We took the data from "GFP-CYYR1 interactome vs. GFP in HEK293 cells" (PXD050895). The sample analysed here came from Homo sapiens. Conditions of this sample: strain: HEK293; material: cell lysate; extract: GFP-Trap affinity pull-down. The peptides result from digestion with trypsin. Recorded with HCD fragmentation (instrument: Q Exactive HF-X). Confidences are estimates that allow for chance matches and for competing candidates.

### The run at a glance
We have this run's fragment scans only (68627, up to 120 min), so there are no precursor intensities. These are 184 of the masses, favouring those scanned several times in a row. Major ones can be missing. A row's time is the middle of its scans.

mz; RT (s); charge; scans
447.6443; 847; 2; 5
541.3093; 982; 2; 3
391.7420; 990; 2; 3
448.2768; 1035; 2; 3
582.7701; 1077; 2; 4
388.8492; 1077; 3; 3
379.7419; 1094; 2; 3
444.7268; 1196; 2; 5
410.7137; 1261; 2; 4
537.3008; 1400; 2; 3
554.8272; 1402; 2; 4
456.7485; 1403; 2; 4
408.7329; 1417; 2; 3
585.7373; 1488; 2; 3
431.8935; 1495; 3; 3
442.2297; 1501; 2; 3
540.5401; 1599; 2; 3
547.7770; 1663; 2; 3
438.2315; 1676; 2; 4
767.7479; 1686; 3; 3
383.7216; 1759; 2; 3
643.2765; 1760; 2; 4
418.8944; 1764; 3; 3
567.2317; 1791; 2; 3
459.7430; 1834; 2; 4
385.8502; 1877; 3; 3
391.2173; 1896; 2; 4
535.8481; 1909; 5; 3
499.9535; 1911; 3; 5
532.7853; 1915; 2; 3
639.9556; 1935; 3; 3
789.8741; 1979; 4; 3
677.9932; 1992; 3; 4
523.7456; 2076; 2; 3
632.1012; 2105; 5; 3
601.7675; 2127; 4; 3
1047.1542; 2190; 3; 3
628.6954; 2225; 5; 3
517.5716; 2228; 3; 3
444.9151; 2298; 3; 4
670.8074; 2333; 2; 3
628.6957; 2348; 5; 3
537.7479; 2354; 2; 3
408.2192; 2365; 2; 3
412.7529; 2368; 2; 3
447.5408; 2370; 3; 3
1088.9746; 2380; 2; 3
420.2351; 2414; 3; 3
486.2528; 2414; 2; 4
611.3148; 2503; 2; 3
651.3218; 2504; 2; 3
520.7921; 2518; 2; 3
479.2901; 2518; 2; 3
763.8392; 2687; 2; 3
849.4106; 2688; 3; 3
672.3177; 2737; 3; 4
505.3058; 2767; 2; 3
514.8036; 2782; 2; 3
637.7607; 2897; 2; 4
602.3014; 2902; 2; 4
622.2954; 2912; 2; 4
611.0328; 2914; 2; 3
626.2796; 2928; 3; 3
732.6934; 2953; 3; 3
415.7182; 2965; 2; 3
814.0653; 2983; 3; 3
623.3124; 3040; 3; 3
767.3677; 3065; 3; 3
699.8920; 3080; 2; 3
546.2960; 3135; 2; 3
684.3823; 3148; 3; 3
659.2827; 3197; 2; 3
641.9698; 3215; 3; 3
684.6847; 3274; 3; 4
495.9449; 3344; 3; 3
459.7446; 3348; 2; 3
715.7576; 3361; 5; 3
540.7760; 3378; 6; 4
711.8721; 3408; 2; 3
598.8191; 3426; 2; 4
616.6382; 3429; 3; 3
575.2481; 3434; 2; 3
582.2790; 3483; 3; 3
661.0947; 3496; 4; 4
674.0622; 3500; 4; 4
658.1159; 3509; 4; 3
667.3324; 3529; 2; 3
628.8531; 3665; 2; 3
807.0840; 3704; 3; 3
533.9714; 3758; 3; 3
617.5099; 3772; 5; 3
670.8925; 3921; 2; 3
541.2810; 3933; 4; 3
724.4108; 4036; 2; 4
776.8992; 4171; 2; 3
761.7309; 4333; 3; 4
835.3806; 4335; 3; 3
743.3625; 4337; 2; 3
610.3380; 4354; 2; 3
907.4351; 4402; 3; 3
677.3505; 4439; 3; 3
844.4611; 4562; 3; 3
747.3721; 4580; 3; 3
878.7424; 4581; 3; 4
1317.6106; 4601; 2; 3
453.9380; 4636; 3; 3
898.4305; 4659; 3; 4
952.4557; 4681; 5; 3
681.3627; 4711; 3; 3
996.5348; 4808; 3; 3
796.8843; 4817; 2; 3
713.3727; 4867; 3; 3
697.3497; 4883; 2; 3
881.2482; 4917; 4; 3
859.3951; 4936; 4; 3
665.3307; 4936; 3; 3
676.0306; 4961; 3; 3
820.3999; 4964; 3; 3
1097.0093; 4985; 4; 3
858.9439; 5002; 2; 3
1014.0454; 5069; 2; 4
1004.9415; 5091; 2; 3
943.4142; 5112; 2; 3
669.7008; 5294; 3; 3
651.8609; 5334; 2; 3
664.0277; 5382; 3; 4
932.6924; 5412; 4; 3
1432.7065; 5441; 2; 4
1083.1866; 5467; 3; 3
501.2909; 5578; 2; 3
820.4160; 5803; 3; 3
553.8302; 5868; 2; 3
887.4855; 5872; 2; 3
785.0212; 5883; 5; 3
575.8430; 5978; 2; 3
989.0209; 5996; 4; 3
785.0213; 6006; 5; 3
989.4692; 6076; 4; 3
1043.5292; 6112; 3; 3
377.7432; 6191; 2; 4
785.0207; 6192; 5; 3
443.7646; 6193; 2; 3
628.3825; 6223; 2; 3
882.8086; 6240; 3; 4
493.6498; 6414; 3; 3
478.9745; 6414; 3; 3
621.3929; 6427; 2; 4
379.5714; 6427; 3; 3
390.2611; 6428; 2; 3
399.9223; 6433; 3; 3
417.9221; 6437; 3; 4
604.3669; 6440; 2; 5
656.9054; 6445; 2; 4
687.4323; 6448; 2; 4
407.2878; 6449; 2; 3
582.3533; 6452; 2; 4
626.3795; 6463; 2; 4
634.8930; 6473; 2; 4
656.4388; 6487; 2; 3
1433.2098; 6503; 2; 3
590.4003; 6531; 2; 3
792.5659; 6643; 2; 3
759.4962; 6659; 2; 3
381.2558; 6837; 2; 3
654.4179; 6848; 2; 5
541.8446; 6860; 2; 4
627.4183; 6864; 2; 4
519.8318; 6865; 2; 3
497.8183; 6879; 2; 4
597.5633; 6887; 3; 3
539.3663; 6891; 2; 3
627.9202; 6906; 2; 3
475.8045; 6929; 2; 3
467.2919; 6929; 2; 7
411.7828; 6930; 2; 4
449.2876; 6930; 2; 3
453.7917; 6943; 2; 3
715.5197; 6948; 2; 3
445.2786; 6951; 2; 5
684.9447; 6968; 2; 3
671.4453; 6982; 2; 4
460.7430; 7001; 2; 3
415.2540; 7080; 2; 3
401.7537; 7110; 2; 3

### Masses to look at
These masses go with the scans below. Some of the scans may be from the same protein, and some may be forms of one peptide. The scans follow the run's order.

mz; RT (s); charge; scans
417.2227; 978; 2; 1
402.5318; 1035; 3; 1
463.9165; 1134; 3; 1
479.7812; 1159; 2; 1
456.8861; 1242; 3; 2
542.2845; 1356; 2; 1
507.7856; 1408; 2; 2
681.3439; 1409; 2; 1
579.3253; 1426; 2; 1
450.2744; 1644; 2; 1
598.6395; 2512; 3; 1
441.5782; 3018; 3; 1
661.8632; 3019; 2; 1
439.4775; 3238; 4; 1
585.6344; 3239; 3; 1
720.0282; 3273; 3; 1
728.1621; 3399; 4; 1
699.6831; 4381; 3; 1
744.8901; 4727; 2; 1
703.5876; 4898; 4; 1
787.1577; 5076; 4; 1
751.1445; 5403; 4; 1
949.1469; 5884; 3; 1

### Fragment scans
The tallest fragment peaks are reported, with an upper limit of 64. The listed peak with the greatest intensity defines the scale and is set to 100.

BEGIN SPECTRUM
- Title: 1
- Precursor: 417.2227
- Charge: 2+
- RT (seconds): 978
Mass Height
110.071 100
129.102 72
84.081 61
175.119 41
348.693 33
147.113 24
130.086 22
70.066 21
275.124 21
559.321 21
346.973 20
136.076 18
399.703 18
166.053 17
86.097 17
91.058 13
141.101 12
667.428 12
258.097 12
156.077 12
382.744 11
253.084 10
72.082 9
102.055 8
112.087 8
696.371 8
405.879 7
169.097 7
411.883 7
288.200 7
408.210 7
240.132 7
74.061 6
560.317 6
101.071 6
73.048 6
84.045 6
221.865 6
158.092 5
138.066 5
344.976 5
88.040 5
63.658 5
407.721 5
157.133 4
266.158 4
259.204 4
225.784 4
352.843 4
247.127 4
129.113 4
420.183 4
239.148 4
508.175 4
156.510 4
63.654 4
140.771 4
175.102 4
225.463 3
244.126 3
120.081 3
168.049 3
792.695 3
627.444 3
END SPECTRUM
Peak assignments: nothing assigned
Sequence: unknown

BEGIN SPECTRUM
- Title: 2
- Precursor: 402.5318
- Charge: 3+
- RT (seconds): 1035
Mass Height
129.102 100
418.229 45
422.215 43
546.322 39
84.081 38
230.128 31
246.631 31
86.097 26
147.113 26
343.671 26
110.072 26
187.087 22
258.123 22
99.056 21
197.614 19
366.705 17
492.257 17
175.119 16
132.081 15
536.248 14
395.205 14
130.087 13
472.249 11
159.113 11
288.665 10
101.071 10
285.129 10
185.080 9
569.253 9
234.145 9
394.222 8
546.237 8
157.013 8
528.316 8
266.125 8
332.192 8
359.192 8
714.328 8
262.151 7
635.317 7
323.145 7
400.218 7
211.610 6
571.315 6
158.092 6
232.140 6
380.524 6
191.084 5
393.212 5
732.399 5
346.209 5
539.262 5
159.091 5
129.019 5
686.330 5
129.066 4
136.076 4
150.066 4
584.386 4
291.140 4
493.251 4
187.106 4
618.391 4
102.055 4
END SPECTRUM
Peak assignments: 175.119 (y1+), 232.140 (y2+), 395.205 (y3+), 492.257 (y4+), 246.631 (y4++), 539.262 (y8++), 129.066 (b2+), 714.328 (b6+), 158.092 (y1-NH3+), 101.071 (a2+), 102.055 (imm. E), 110.072 (imm. H), 136.076 (imm. Y)
Sequence: GAYREHPYGR - 99%

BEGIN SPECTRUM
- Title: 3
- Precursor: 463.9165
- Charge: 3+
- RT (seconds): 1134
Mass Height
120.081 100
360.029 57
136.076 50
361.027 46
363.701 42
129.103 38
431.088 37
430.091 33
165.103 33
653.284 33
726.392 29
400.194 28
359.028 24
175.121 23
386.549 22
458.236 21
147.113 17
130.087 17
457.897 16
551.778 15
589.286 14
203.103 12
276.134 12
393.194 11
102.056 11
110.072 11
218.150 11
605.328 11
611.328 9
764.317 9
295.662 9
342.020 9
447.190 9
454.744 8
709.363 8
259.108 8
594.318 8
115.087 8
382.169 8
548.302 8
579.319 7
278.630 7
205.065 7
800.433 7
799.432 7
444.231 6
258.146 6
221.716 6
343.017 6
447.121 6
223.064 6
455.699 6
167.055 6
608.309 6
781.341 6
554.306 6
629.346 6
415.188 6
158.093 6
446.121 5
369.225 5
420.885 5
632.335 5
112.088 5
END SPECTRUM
Peak assignments: 175.121 (y1+), 632.335 (y5+), 800.433 (y7+), 295.662 (b4++), 444.231 (b7++), 551.778 (b9++), 608.309 (b10++), 158.093 (y1-NH3+), 548.302 (y9-NH3++), 605.328 (y10-NH3++), 458.236 (precursor-NH3+++), 102.056 (imm. E), 112.088 (imm. R-NH3), 136.076 (imm. Y)
Sequence: YNRRPAETNLR - 98%

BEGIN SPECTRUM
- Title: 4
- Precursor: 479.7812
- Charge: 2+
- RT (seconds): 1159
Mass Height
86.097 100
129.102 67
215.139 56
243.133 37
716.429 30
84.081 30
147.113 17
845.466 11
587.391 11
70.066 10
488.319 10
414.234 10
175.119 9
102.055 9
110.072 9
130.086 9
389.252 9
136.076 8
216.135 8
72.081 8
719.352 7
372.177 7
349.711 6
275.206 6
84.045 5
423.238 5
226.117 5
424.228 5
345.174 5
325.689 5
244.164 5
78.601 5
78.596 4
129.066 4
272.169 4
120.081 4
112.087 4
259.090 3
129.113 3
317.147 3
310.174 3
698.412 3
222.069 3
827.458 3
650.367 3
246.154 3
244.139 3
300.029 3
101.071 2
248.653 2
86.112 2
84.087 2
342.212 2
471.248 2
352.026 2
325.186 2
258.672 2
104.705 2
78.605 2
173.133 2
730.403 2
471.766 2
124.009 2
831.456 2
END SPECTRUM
Peak assignments: 147.113 (y1+), 275.206 (y2+), 389.252 (y3+), 488.319 (y4+), 587.391 (y5+), 716.429 (y6+), 845.466 (y7+), 423.238 (y7++), 243.133 (b2+), 372.177 (b3+), 471.248 (b4+), 129.102 (y1-H2O+), 130.086 (y1-NH3+), 698.412 (y6-H2O+), 349.711 (y6-H2O++), 827.458 (y7-H2O+), 414.234 (y7-H2O++), 215.139 (a2+), 259.090 (internal EE), 342.212 (internal VNK), 72.081 (imm. V), 84.045 (imm. E-H2O), 84.081 (imm. K-NH3), 86.097 (imm. L/I), 102.055 (imm. E)
Sequence: LEEVVNKK - 99%

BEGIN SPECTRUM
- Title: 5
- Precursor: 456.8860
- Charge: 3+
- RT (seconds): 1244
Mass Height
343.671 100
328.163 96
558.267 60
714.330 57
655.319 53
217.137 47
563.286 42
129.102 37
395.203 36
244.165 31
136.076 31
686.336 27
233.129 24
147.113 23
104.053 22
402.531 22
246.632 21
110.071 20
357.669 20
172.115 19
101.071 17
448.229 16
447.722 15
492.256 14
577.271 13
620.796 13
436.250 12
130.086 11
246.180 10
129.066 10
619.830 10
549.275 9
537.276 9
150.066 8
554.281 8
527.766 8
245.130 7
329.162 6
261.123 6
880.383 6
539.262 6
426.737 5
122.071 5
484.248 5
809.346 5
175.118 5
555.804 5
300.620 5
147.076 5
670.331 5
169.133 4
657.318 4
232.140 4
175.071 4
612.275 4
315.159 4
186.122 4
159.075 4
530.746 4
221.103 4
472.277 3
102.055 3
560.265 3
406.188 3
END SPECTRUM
Relative to scan 2, this peptide measures about 163.06 Da heavier. Shared peaks include scan 2's b2+ and b6+. Moved by the same mass, divided by the ion's charge: that scan's y2+ to 395.203 (y3+ here), y3+ to 558.267 (y4+ here), y4+ to 655.319 (y5+ here), y4++ to 328.163 (y5++ here), y8++ to 620.796 (y9++ here).
Peak assignments: 395.203 (y3+), 558.267 (y4+), 655.319 (y5+), 328.163 (y5++), 539.262 (y8++), 620.796 (y9++), 129.066 (b2+), 448.229 (b4+), 577.271 (b5+), 714.330 (b6+), 357.669 (b6++), 530.746 (y8-NH3++), 101.071 (a2+), 549.275 (a5+), 686.336 (a6+), 233.129 (internal PY-CO), 261.123 (internal PY), 102.055 (imm. E), 110.071 (imm. H), 136.076 (imm. Y)
Sequence: GAYREHPYGRY - 99%

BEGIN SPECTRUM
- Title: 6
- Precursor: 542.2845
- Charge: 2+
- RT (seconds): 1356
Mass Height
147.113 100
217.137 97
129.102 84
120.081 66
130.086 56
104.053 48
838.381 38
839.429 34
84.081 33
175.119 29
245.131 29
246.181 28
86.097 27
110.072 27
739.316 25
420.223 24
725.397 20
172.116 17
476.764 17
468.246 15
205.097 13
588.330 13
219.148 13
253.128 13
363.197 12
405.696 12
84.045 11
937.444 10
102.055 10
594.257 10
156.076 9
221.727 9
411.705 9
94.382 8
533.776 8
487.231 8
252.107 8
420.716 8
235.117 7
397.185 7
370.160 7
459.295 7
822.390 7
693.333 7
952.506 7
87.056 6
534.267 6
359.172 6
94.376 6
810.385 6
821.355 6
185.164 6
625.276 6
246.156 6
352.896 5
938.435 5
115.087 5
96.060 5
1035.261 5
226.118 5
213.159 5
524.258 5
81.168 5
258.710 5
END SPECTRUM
Peak assignments: 147.113 (y1+), 246.181 (y2+), 459.295 (y4+), 588.330 (y5+), 725.397 (y6+), 363.197 (y6++), 839.429 (y7+), 420.223 (y7++), 952.506 (y8+), 476.764 (y8++), 245.131 (b2+), 359.172 (b3+), 625.276 (b5+), 739.316 (b6+), 370.160 (b6++), 838.381 (b7+), 937.444 (b8+), 129.102 (y1-H2O+), 130.086 (y1-NH3+), 411.705 (y7-NH3++), 468.246 (y8-NH3++), 821.355 (b7-NH3+), 217.137 (a2+), 810.385 (a7+), 533.776 (precursor-NH3++), 252.107 (internal NH), 84.045 (imm. E-H2O), 84.081 (imm. K-NH3), 86.097 (imm. L/I), 87.056 (imm. N), 102.055 (imm. E), 104.053 (imm. M), 110.072 (imm. H)
Sequence: MLNHENVVK - 99%

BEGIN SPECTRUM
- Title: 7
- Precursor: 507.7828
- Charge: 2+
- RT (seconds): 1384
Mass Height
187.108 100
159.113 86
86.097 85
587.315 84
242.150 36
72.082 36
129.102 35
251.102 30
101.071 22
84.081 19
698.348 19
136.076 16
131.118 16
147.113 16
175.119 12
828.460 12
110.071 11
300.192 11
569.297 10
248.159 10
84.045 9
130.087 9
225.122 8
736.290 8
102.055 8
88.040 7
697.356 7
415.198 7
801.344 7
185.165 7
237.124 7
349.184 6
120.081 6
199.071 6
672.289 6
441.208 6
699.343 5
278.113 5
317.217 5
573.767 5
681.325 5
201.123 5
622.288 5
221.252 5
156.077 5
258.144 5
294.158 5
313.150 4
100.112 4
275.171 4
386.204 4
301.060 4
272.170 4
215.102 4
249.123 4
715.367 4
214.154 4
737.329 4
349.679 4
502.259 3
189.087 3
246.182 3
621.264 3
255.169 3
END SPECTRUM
Peak assignments: 147.113 (y1+), 275.171 (y2+), 587.315 (y5+), 294.158 (y5++), 715.367 (y6+), 828.460 (y7+), 187.108 (b2+), 300.192 (b3+), 129.102 (y1-H2O+), 130.087 (y1-NH3+), 258.144 (y2-NH3+), 386.204 (y3-NH3+), 237.124 (y4-NH3++), 697.356 (y6-H2O+), 698.348 (y6-NH3+), 349.184 (y6-H2O++), 349.679 (y6-NH3++), 159.113 (a2+), 214.154 (internal LQ-CO), 242.150 (internal LQ), 313.150 (internal QPS), 441.208 (internal QPSQ), 72.082 (imm. V), 84.045 (imm. Q-NH3), 84.081 (imm. K-NH3), 86.097 (imm. L/I), 101.071 (imm. Q)
Sequence: SVLQPSQQK - 99%

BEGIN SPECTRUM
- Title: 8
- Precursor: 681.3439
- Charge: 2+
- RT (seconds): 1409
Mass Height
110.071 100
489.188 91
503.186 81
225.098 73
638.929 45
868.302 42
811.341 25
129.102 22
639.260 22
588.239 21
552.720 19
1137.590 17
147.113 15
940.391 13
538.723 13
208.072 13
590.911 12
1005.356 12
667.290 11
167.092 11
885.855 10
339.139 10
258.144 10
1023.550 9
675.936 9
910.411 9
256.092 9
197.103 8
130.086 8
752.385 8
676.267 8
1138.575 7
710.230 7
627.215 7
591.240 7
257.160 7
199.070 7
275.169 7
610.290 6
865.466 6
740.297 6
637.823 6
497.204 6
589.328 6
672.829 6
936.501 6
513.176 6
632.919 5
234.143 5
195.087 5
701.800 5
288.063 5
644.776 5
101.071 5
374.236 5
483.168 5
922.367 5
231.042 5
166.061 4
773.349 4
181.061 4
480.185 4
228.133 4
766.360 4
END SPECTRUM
Peak assignments: 147.113 (y1+), 275.169 (y2+), 374.236 (y3+), 589.328 (y5+), 752.385 (y6+), 865.466 (y7+), 936.501 (y8+), 1023.550 (y9+), 1137.590 (y10+), 637.823 (y11++), 225.098 (b2+), 339.139 (b3+), 497.204 (b5+), 610.290 (b6+), 773.349 (b7+), 129.102 (y1-H2O+), 130.086 (y1-NH3+), 257.160 (y2-H2O+), 258.144 (y2-NH3+), 480.185 (b5-NH3+), 197.103 (a2+), 672.829 (precursor-NH3++), 101.071 (imm. Q), 110.071 (imm. H)
Sequence: SHNSALYSQVQK - 99%

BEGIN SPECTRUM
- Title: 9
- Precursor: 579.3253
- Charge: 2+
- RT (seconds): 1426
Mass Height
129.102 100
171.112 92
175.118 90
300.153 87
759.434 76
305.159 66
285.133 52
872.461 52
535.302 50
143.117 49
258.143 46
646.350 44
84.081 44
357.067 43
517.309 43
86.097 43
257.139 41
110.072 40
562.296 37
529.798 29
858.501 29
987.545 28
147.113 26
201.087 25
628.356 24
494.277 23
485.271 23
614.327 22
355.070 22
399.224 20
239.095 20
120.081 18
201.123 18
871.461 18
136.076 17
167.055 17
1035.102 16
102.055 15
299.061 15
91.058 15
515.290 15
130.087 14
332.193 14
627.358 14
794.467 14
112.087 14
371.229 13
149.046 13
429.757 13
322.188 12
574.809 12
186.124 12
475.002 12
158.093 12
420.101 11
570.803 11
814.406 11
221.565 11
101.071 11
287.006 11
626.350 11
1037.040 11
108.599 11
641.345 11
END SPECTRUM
Peak assignments: 147.113 (y1+), 332.193 (y4+), 517.309 (y6+), 646.350 (y7+), 759.434 (y8+), 858.501 (y9+), 429.757 (y9++), 987.545 (y10+), 494.277 (y10++), 529.798 (y11++), 171.112 (b2+), 300.153 (b3+), 399.224 (b4+), 641.345 (b6+), 129.102 (y1-H2O+), 130.087 (y1-NH3+), 186.124 (y2-H2O+), 258.143 (y3-NH3+), 485.271 (y10-H2O++), 143.117 (a2+), 371.229 (a4+), 84.081 (imm. K-NH3), 86.097 (imm. L/I), 102.055 (imm. E)
Sequence: VAEVLEGKGAGK - 90%

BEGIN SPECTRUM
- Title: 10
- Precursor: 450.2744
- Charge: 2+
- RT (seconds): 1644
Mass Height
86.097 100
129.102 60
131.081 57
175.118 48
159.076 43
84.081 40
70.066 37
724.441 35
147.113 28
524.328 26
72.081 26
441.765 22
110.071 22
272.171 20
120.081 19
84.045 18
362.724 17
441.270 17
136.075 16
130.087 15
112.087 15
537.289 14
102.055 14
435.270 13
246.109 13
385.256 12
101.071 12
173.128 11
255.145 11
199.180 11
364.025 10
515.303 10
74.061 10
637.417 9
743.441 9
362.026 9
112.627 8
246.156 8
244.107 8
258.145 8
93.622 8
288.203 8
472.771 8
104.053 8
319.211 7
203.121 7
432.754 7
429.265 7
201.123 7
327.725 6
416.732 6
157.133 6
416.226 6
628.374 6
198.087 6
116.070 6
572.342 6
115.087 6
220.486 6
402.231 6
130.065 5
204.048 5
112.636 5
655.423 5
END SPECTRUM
Peak assignments: 175.118 (y1+), 272.171 (y2+), 385.256 (y3+), 327.725 (y5++), 159.076 (b2+), 246.109 (b3+), 628.374 (b6+), 255.145 (y2-NH3+), 524.328 (y4-NH3+), 637.417 (y5-NH3+), 319.211 (y5-NH3++), 724.441 (y6-NH3+), 362.724 (y6-NH3++), 131.081 (a2+), 441.270 (precursor-H2O++), 441.765 (precursor-NH3++), 173.128 (internal SI-CO), 201.123 (internal SI), 70.066 (imm. P), 86.097 (imm. L/I), 112.087 (imm. R-NH3)
Sequence: SASIRIPR - 95%

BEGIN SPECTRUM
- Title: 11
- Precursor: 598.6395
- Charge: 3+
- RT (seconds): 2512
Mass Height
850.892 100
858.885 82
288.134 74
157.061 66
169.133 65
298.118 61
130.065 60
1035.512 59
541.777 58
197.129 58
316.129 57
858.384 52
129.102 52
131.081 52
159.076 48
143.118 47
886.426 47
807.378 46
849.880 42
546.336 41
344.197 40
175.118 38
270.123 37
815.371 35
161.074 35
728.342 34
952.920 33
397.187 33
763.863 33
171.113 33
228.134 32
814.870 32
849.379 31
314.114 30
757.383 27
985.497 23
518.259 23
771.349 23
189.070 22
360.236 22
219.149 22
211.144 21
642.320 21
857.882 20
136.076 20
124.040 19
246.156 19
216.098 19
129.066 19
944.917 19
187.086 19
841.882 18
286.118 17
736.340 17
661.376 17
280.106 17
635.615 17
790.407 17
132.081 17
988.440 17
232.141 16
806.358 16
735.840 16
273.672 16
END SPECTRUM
Peak assignments: 1035.512 (y9+), 518.259 (y9++), 159.076 (b2+), 216.098 (b3+), 985.497 (b10+), 129.102 (y1-H2O+), 642.320 (b7-H2O+), 131.081 (a2+), 136.076 (imm. Y)
Sequence: SAGTPVFVPEQGGYKEK - 90%

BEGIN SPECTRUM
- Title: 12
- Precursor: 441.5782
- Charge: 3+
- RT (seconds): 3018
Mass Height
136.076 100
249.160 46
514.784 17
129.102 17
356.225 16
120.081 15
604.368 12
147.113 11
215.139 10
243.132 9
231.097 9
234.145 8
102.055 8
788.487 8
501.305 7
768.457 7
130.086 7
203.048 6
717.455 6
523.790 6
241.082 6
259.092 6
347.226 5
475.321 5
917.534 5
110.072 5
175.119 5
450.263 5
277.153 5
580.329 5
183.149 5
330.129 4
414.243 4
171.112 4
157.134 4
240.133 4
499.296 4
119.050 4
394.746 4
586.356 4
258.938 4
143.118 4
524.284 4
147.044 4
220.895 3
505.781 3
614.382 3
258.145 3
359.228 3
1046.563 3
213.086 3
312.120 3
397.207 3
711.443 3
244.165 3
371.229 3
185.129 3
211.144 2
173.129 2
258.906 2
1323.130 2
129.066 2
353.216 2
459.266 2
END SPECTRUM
Peak assignments: 147.113 (y1+), 234.145 (y2+), 347.226 (y3+), 475.321 (y4+), 604.368 (y5+), 717.455 (y6+), 359.228 (y6++), 788.487 (y7+), 394.746 (y7++), 917.534 (y8+), 459.266 (y8++), 1046.563 (y9+), 523.790 (y9++), 580.329 (y10++), 277.153 (b2+), 129.102 (y1-H2O+), 130.086 (y1-NH3+), 586.356 (y5-H2O+), 450.263 (y8-H2O++), 514.784 (y9-H2O++), 249.160 (a2+), 157.134 (internal AI-CO), 185.129 (internal AI), 215.139 (internal IE-CO), 231.097 (internal EE-CO), 240.133 (internal EK-H2O), 241.082 (internal EE-H2O), 243.132 (internal IE), 258.145 (internal EK), 259.092 (internal EE), 312.120 (internal EEA-H2O), 330.129 (internal EEA), 353.216 (internal IEK-H2O), 371.229 (internal IEK), 102.055 (imm. E), 136.076 (imm. Y)
Sequence: YIEEAIEKLSK - 99%

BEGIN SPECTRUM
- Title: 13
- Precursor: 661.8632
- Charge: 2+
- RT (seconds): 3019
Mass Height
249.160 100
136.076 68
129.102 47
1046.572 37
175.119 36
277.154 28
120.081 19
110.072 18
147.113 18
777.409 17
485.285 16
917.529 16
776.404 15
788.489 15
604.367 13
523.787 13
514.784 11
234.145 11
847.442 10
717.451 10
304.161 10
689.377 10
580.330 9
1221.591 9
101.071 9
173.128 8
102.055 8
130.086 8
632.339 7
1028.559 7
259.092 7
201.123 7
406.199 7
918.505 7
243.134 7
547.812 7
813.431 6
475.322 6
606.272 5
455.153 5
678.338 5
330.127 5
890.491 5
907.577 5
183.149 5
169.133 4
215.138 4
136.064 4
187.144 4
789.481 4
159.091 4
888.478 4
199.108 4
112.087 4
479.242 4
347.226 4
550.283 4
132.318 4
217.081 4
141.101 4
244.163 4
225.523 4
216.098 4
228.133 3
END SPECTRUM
The same neutral mass as scan 12, at another charge and at about the same time. Recurring here: that scan's y4+, y5+, y6+, y7+, y8+, y9+, y9++ and y10++.
Peak assignments: 147.113 (y1+), 234.145 (y2+), 347.226 (y3+), 475.322 (y4+), 604.367 (y5+), 717.451 (y6+), 788.489 (y7+), 917.529 (y8+), 1046.572 (y9+), 523.787 (y9++), 580.330 (y10++), 277.154 (b2+), 406.199 (b3+), 606.272 (b5+), 129.102 (y1-H2O+), 130.086 (y1-NH3+), 1028.559 (y9-H2O+), 514.784 (y9-H2O++), 249.160 (a2+), 173.128 (internal LS-CO), 201.123 (internal LS), 215.138 (internal IE-CO), 243.134 (internal IE), 259.092 (internal EE), 330.127 (internal EEA), 102.055 (imm. E), 136.076 (imm. Y)
Sequence: YIEEAIEKLSK - 99%
Probably co-isolated: KKPAGPSVSELIVQAASSSK/3 at m/z 662.04, with 479.242 (y5+), 550.283 (y6+), 678.338 (y7+), 777.409 (y8+), 890.491 (y9+)

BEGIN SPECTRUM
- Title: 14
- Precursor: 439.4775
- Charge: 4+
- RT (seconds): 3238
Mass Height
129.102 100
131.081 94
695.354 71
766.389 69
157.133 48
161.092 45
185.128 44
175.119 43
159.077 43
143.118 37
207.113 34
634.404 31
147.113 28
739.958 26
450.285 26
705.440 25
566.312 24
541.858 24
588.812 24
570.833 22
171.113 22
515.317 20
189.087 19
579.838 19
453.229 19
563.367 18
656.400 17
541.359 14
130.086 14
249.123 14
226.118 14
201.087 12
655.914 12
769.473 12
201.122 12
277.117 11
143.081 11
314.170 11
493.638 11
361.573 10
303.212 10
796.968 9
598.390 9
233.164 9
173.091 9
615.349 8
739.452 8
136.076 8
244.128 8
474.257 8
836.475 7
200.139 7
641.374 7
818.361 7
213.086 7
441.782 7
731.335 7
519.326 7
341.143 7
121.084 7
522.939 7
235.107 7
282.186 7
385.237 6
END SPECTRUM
Peak assignments: 175.119 (y1+), 303.212 (y2+), 450.285 (y3+), 563.367 (y4+), 282.186 (y4++), 634.404 (y5+), 705.440 (y6+), 836.475 (y7+), 588.812 (y10++), 522.939 (y13+++), 189.087 (b2+), 474.257 (y8-NH3++), 161.092 (a2+), 341.143 (internal PDQ)
Sequence: TSFDKPDQMAALFKR - 99%
Probably co-isolated: IAEIFMR/2 at m/z 440.24, with 185.128 (b2+), 314.170 (b3+), 453.229 (y3+), 566.312 (y4+), 695.354 (y5+), 766.389 (y6+)

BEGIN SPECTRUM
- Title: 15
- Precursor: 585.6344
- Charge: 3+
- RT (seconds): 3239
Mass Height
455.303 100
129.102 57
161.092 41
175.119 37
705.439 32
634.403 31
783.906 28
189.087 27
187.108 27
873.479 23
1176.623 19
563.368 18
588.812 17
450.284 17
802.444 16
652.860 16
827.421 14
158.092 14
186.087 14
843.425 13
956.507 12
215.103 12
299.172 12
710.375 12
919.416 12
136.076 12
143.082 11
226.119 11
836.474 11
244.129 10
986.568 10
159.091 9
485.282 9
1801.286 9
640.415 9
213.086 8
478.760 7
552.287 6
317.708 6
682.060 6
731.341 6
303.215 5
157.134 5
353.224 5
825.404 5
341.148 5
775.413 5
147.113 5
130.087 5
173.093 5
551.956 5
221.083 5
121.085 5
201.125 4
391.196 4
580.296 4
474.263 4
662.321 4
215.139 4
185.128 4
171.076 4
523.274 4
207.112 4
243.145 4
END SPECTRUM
Same neutral mass as scan 14, at another charge and at about the same time. The peaks in common include that scan's y1+, y2+, y3+, y4+, y5+, y6+, y7+ and y10++.
Peak assignments: 175.119 (y1+), 303.215 (y2+), 450.284 (y3+), 563.368 (y4+), 634.403 (y5+), 317.708 (y5++), 705.439 (y6+), 353.224 (y6++), 836.474 (y7+), 1176.623 (y10+), 588.812 (y10++), 652.860 (y11++), 710.375 (y12++), 783.906 (y13++), 827.421 (y14++), 551.956 (y14+++), 189.087 (b2+), 919.416 (b8+), 158.092 (y1-NH3+), 474.263 (y8-NH3++), 580.296 (y10-NH3++), 171.076 (b2-H2O+), 161.092 (a2+), 143.082 (internal AA), 157.134 (internal AL-CO), 185.128 (internal AL), 213.086 (internal PD), 244.129 (internal DK), 341.148 (internal PDQ), 391.196 (internal FDK), 552.287 (y14+++ iso1)
Sequence: TSFDKPDQMAALFKR - 99%

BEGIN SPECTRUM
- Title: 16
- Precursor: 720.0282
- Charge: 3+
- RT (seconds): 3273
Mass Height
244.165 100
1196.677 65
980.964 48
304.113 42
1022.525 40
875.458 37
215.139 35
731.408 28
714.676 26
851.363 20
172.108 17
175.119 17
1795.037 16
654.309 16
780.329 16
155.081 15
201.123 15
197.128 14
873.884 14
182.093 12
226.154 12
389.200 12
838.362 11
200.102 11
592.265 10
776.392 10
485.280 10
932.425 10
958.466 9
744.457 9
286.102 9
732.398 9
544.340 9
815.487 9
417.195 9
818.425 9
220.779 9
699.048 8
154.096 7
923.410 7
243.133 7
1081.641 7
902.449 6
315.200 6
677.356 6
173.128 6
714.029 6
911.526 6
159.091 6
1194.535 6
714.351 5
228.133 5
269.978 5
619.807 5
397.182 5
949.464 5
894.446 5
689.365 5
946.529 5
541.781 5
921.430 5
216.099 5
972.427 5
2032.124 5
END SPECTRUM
Peak assignments: 244.165 (y2+), 315.200 (y3+), 544.340 (y5+), 744.457 (y7+), 815.487 (y8+), 946.529 (y9+), 958.466 (y17++), 243.133 (b2+), 226.154 (y2-H2O+), 949.464 (y17-H2O++), 1194.535 (b10-H2O+), 215.139 (a2+), 714.029 (precursor-H2O+++), 714.351 (precursor-NH3+++)
Sequence: EIEDAEKYSFMATVTKAPK - 90%

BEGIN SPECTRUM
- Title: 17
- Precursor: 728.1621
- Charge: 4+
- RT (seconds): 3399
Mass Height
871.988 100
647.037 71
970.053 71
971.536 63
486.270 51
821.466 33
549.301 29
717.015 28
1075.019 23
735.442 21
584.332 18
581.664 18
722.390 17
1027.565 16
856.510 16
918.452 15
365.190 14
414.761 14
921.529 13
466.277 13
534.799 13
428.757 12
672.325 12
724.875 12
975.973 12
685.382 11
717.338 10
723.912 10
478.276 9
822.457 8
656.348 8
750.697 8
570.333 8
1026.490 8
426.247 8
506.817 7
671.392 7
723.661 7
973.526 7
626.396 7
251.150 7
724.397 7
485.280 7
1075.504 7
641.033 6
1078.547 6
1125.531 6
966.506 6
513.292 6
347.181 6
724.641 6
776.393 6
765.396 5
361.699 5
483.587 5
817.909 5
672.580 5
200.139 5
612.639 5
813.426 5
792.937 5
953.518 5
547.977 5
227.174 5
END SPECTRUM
Peak assignments: nothing assigned
Sequence: no reliable match

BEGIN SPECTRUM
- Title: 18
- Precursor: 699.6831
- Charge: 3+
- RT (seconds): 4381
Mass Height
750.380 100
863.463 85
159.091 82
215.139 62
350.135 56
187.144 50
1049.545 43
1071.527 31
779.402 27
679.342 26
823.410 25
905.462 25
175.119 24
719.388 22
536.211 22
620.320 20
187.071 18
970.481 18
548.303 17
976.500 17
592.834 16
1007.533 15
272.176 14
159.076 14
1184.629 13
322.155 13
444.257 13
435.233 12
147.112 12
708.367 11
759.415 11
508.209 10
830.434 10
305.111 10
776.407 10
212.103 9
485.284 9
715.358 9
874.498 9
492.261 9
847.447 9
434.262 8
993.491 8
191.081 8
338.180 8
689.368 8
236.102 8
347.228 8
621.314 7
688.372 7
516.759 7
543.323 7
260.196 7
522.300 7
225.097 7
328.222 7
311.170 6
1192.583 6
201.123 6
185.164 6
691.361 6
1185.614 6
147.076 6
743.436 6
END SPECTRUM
Peak assignments: 175.119 (y1+), 492.261 (y4+), 620.320 (y5+), 719.388 (y6+), 905.462 (y7+), 976.500 (y8+), 225.097 (b2+), 338.180 (b3+), 522.300 (b5+), 708.367 (b7+), 779.402 (b8+), 1192.583 (b13+), 516.759 (b11-H2O++), 159.091 (imm. W)
Sequence: SHLLAADAPSSAAWVQTLCR - 90%

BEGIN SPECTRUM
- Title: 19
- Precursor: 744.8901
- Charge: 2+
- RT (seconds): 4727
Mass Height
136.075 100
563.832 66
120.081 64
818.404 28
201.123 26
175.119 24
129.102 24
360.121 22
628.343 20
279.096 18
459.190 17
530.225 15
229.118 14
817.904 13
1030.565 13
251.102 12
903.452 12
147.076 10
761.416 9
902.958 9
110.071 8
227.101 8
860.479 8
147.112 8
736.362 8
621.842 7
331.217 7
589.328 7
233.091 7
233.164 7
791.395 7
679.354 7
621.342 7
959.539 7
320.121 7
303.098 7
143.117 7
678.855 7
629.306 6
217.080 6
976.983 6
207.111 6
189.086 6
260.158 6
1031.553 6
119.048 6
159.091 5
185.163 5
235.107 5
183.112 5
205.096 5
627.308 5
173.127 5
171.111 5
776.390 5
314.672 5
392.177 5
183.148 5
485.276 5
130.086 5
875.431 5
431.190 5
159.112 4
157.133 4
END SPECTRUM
Peak assignments: 147.112 (y1+), 589.328 (y7+), 761.416 (y9+), 860.479 (y10+), 959.539 (y11+), 303.098 (b2+), 360.121 (b3+), 459.190 (b4+), 530.225 (b5+), 129.102 (y1-H2O+), 130.086 (y1-NH3+), 201.123 (y2-NH3+)
Sequence: (+42.01)-MEGVAVVTAGSVGAAK - 99%

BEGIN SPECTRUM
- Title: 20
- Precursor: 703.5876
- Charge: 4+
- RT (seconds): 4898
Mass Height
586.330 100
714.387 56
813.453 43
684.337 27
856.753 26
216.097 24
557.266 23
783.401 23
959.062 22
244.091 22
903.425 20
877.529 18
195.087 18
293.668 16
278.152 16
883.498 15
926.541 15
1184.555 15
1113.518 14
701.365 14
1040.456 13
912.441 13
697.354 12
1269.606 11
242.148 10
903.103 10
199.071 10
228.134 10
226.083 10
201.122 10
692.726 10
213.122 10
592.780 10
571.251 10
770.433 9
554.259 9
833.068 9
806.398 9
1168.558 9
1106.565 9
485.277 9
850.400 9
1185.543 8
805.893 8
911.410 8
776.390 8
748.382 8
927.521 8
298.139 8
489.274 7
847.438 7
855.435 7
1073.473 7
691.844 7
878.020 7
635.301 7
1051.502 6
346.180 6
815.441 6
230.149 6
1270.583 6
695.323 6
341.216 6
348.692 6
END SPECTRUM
Peak assignments: 278.152 (y2+), 554.259 (y4+), 911.410 (y7+), 1040.456 (y8+), 1168.558 (y9+), 1269.606 (y10+), 635.301 (y10++), 691.844 (y11++), 748.382 (y12++), 805.893 (y13++), 855.435 (y14++), 833.068 (y21+++), 856.753 (y22+++), 244.091 (b2+), 226.083 (b2-H2O+), 216.097 (a2+), 806.398 (y13++ iso1)
Sequence: NEANGRETTEVDLLTKELEDFEMK - 99%

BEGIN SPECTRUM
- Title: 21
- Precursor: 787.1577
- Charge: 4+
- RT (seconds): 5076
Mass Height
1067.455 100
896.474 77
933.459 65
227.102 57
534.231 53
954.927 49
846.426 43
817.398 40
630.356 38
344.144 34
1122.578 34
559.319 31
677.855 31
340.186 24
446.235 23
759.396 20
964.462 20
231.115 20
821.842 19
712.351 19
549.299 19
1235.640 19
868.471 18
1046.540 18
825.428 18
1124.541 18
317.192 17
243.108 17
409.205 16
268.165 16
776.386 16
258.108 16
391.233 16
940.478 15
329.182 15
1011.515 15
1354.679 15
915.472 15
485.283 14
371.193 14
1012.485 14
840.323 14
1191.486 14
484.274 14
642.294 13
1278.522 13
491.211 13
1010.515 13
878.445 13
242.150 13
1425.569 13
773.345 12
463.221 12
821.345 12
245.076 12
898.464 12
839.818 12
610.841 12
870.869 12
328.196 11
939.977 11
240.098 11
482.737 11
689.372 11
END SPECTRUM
Peak assignments: 1067.455 (y10+), 534.231 (y10++), 940.478 (y25+++), 610.841 (b12++), 1011.515 (y18-NH3++)
Sequence: VLGGINRNEGPLVYIQEIIPGGDCYKDGR - 60%

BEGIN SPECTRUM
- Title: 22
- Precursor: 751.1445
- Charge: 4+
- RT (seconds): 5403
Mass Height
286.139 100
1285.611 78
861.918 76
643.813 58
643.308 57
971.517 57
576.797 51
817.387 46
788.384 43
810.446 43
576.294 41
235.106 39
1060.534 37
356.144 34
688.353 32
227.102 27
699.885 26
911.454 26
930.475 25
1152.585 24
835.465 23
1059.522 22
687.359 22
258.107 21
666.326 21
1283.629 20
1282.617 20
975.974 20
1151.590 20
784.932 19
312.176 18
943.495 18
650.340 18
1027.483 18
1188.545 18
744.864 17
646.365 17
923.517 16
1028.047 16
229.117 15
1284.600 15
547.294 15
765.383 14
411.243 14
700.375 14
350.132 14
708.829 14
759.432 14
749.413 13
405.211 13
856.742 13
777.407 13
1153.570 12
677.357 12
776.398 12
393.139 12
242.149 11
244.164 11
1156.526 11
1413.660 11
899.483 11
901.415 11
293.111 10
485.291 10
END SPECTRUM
Peak assignments: 547.294 (y4+), 687.359 (y12++), 744.864 (y13++), 788.384 (y14++), 861.918 (y15++), 911.454 (y16++), 975.974 (y17++), 810.446 (b7+)
Sequence: LLHFVEAIQEVFSDNSTPLSNLSERR - 90%

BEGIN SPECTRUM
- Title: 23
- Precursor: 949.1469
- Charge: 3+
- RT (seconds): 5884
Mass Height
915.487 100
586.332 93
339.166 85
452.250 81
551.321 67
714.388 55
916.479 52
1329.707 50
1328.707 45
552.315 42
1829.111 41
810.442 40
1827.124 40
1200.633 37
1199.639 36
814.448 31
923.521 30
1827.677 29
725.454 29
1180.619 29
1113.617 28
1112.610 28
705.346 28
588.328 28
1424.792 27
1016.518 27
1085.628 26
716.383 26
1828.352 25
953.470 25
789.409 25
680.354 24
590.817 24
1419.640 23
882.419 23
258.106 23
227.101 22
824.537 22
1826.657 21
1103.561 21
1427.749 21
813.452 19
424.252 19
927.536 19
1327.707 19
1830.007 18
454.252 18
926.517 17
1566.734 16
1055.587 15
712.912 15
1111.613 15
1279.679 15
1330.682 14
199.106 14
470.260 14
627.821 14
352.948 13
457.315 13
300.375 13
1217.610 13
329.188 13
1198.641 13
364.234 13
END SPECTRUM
Peak assignments: 705.346 (y6+), 915.487 (y8+), 1016.518 (y9+), 1103.561 (y10+), 1217.610 (y11+), 1419.640 (y13+), 1566.734 (y14+), 364.234 (b3+), 810.442 (b7+), 923.521 (b8+), 1180.619 (b10+), 590.817 (b10++), 1279.679 (b11+)
Sequence: LLHFVEAIQEVFSDNSTPLSNLSER - 90%

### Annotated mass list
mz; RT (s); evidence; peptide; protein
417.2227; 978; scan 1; not assigned; -
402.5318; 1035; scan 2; GAYREHPYGR; KHDRBS1
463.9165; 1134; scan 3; YNRRPAETNLR; GLUL
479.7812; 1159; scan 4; LEEVVNKK; ZC3H15
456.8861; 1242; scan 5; GAYREHPYGRY; KHDRBS1
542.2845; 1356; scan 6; MLNHENVVK; CHEK1
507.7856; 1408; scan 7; SVLQPSQQK; NCKAP1
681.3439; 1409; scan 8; SHNSALYSQVQK; DOK1
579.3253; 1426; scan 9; VAEVLEGKGAGK; AARSD1
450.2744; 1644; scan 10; SASIRIPR; GLUL
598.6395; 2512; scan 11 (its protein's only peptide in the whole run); SAGTPVFVPEQGGYKEK; TRAF3 (rests on one peptide)
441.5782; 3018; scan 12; YIEEAIEKLSK; GLUL
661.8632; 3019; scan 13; YIEEAIEKLSK; GLUL
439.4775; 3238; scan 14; TSFDKPDQMAALFKR; NCKAP1
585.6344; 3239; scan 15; TSFDKPDQMAALFKR; NCKAP1
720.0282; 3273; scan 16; EIEDAEKYSFMATVTKAPK; AHCYL1
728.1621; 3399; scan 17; not assigned; -
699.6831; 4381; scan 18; SHLLAADAPSSAAWVQTLCR; DOK1
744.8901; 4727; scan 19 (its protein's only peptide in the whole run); (+42.01)-MEGVAVVTAGSVGAAK; PCGF6 (rests on one peptide)
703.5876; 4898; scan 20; NEANGRETTEVDLLTKELEDFEMK; ABCF2
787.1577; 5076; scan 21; VLGGINRNEGPLVYIQEIIPGGDCYKDGR (uncertain); STXBP4, if the peptide is right
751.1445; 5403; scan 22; LLHFVEAIQEVFSDNSTPLSNLSERR; STXBP4
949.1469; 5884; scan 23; LLHFVEAIQEVFSDNSTPLSNLSER; STXBP4

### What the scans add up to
- Scans 2 and 5: 2 peptides of KH domain-containing, RNA-binding, signal transduction-associated protein 1 (KHDRBS1, Q07666). These scans cover residues 433-443 of its 443 residues.
- Scans 3, 10, 12 and 13: 3 peptides of Glutamine synthetase (GLUL, P15104). These scans cover residues 104-114, 269-279 and 320-327 of its 373 residues.
- Scans 7, 14 and 15: 2 peptides of Nck-associated protein 1 (NCKAP1, Q9Y2A7). These scans cover residues 4-12 and 882-896 of its 1128 residues.
- Scans 8 and 18: 2 peptides of Docking protein 1 (DOK1, Q99704). These scans cover residues 97-116 and 443-454 of its 481 residues.
- Scans 22 and 23: 2 peptides of Syntaxin-binding protein 4 (STXBP4, Q6ZWJ1). These scans cover residues 430-455 of its 553 residues. Scan 21 may belong here too.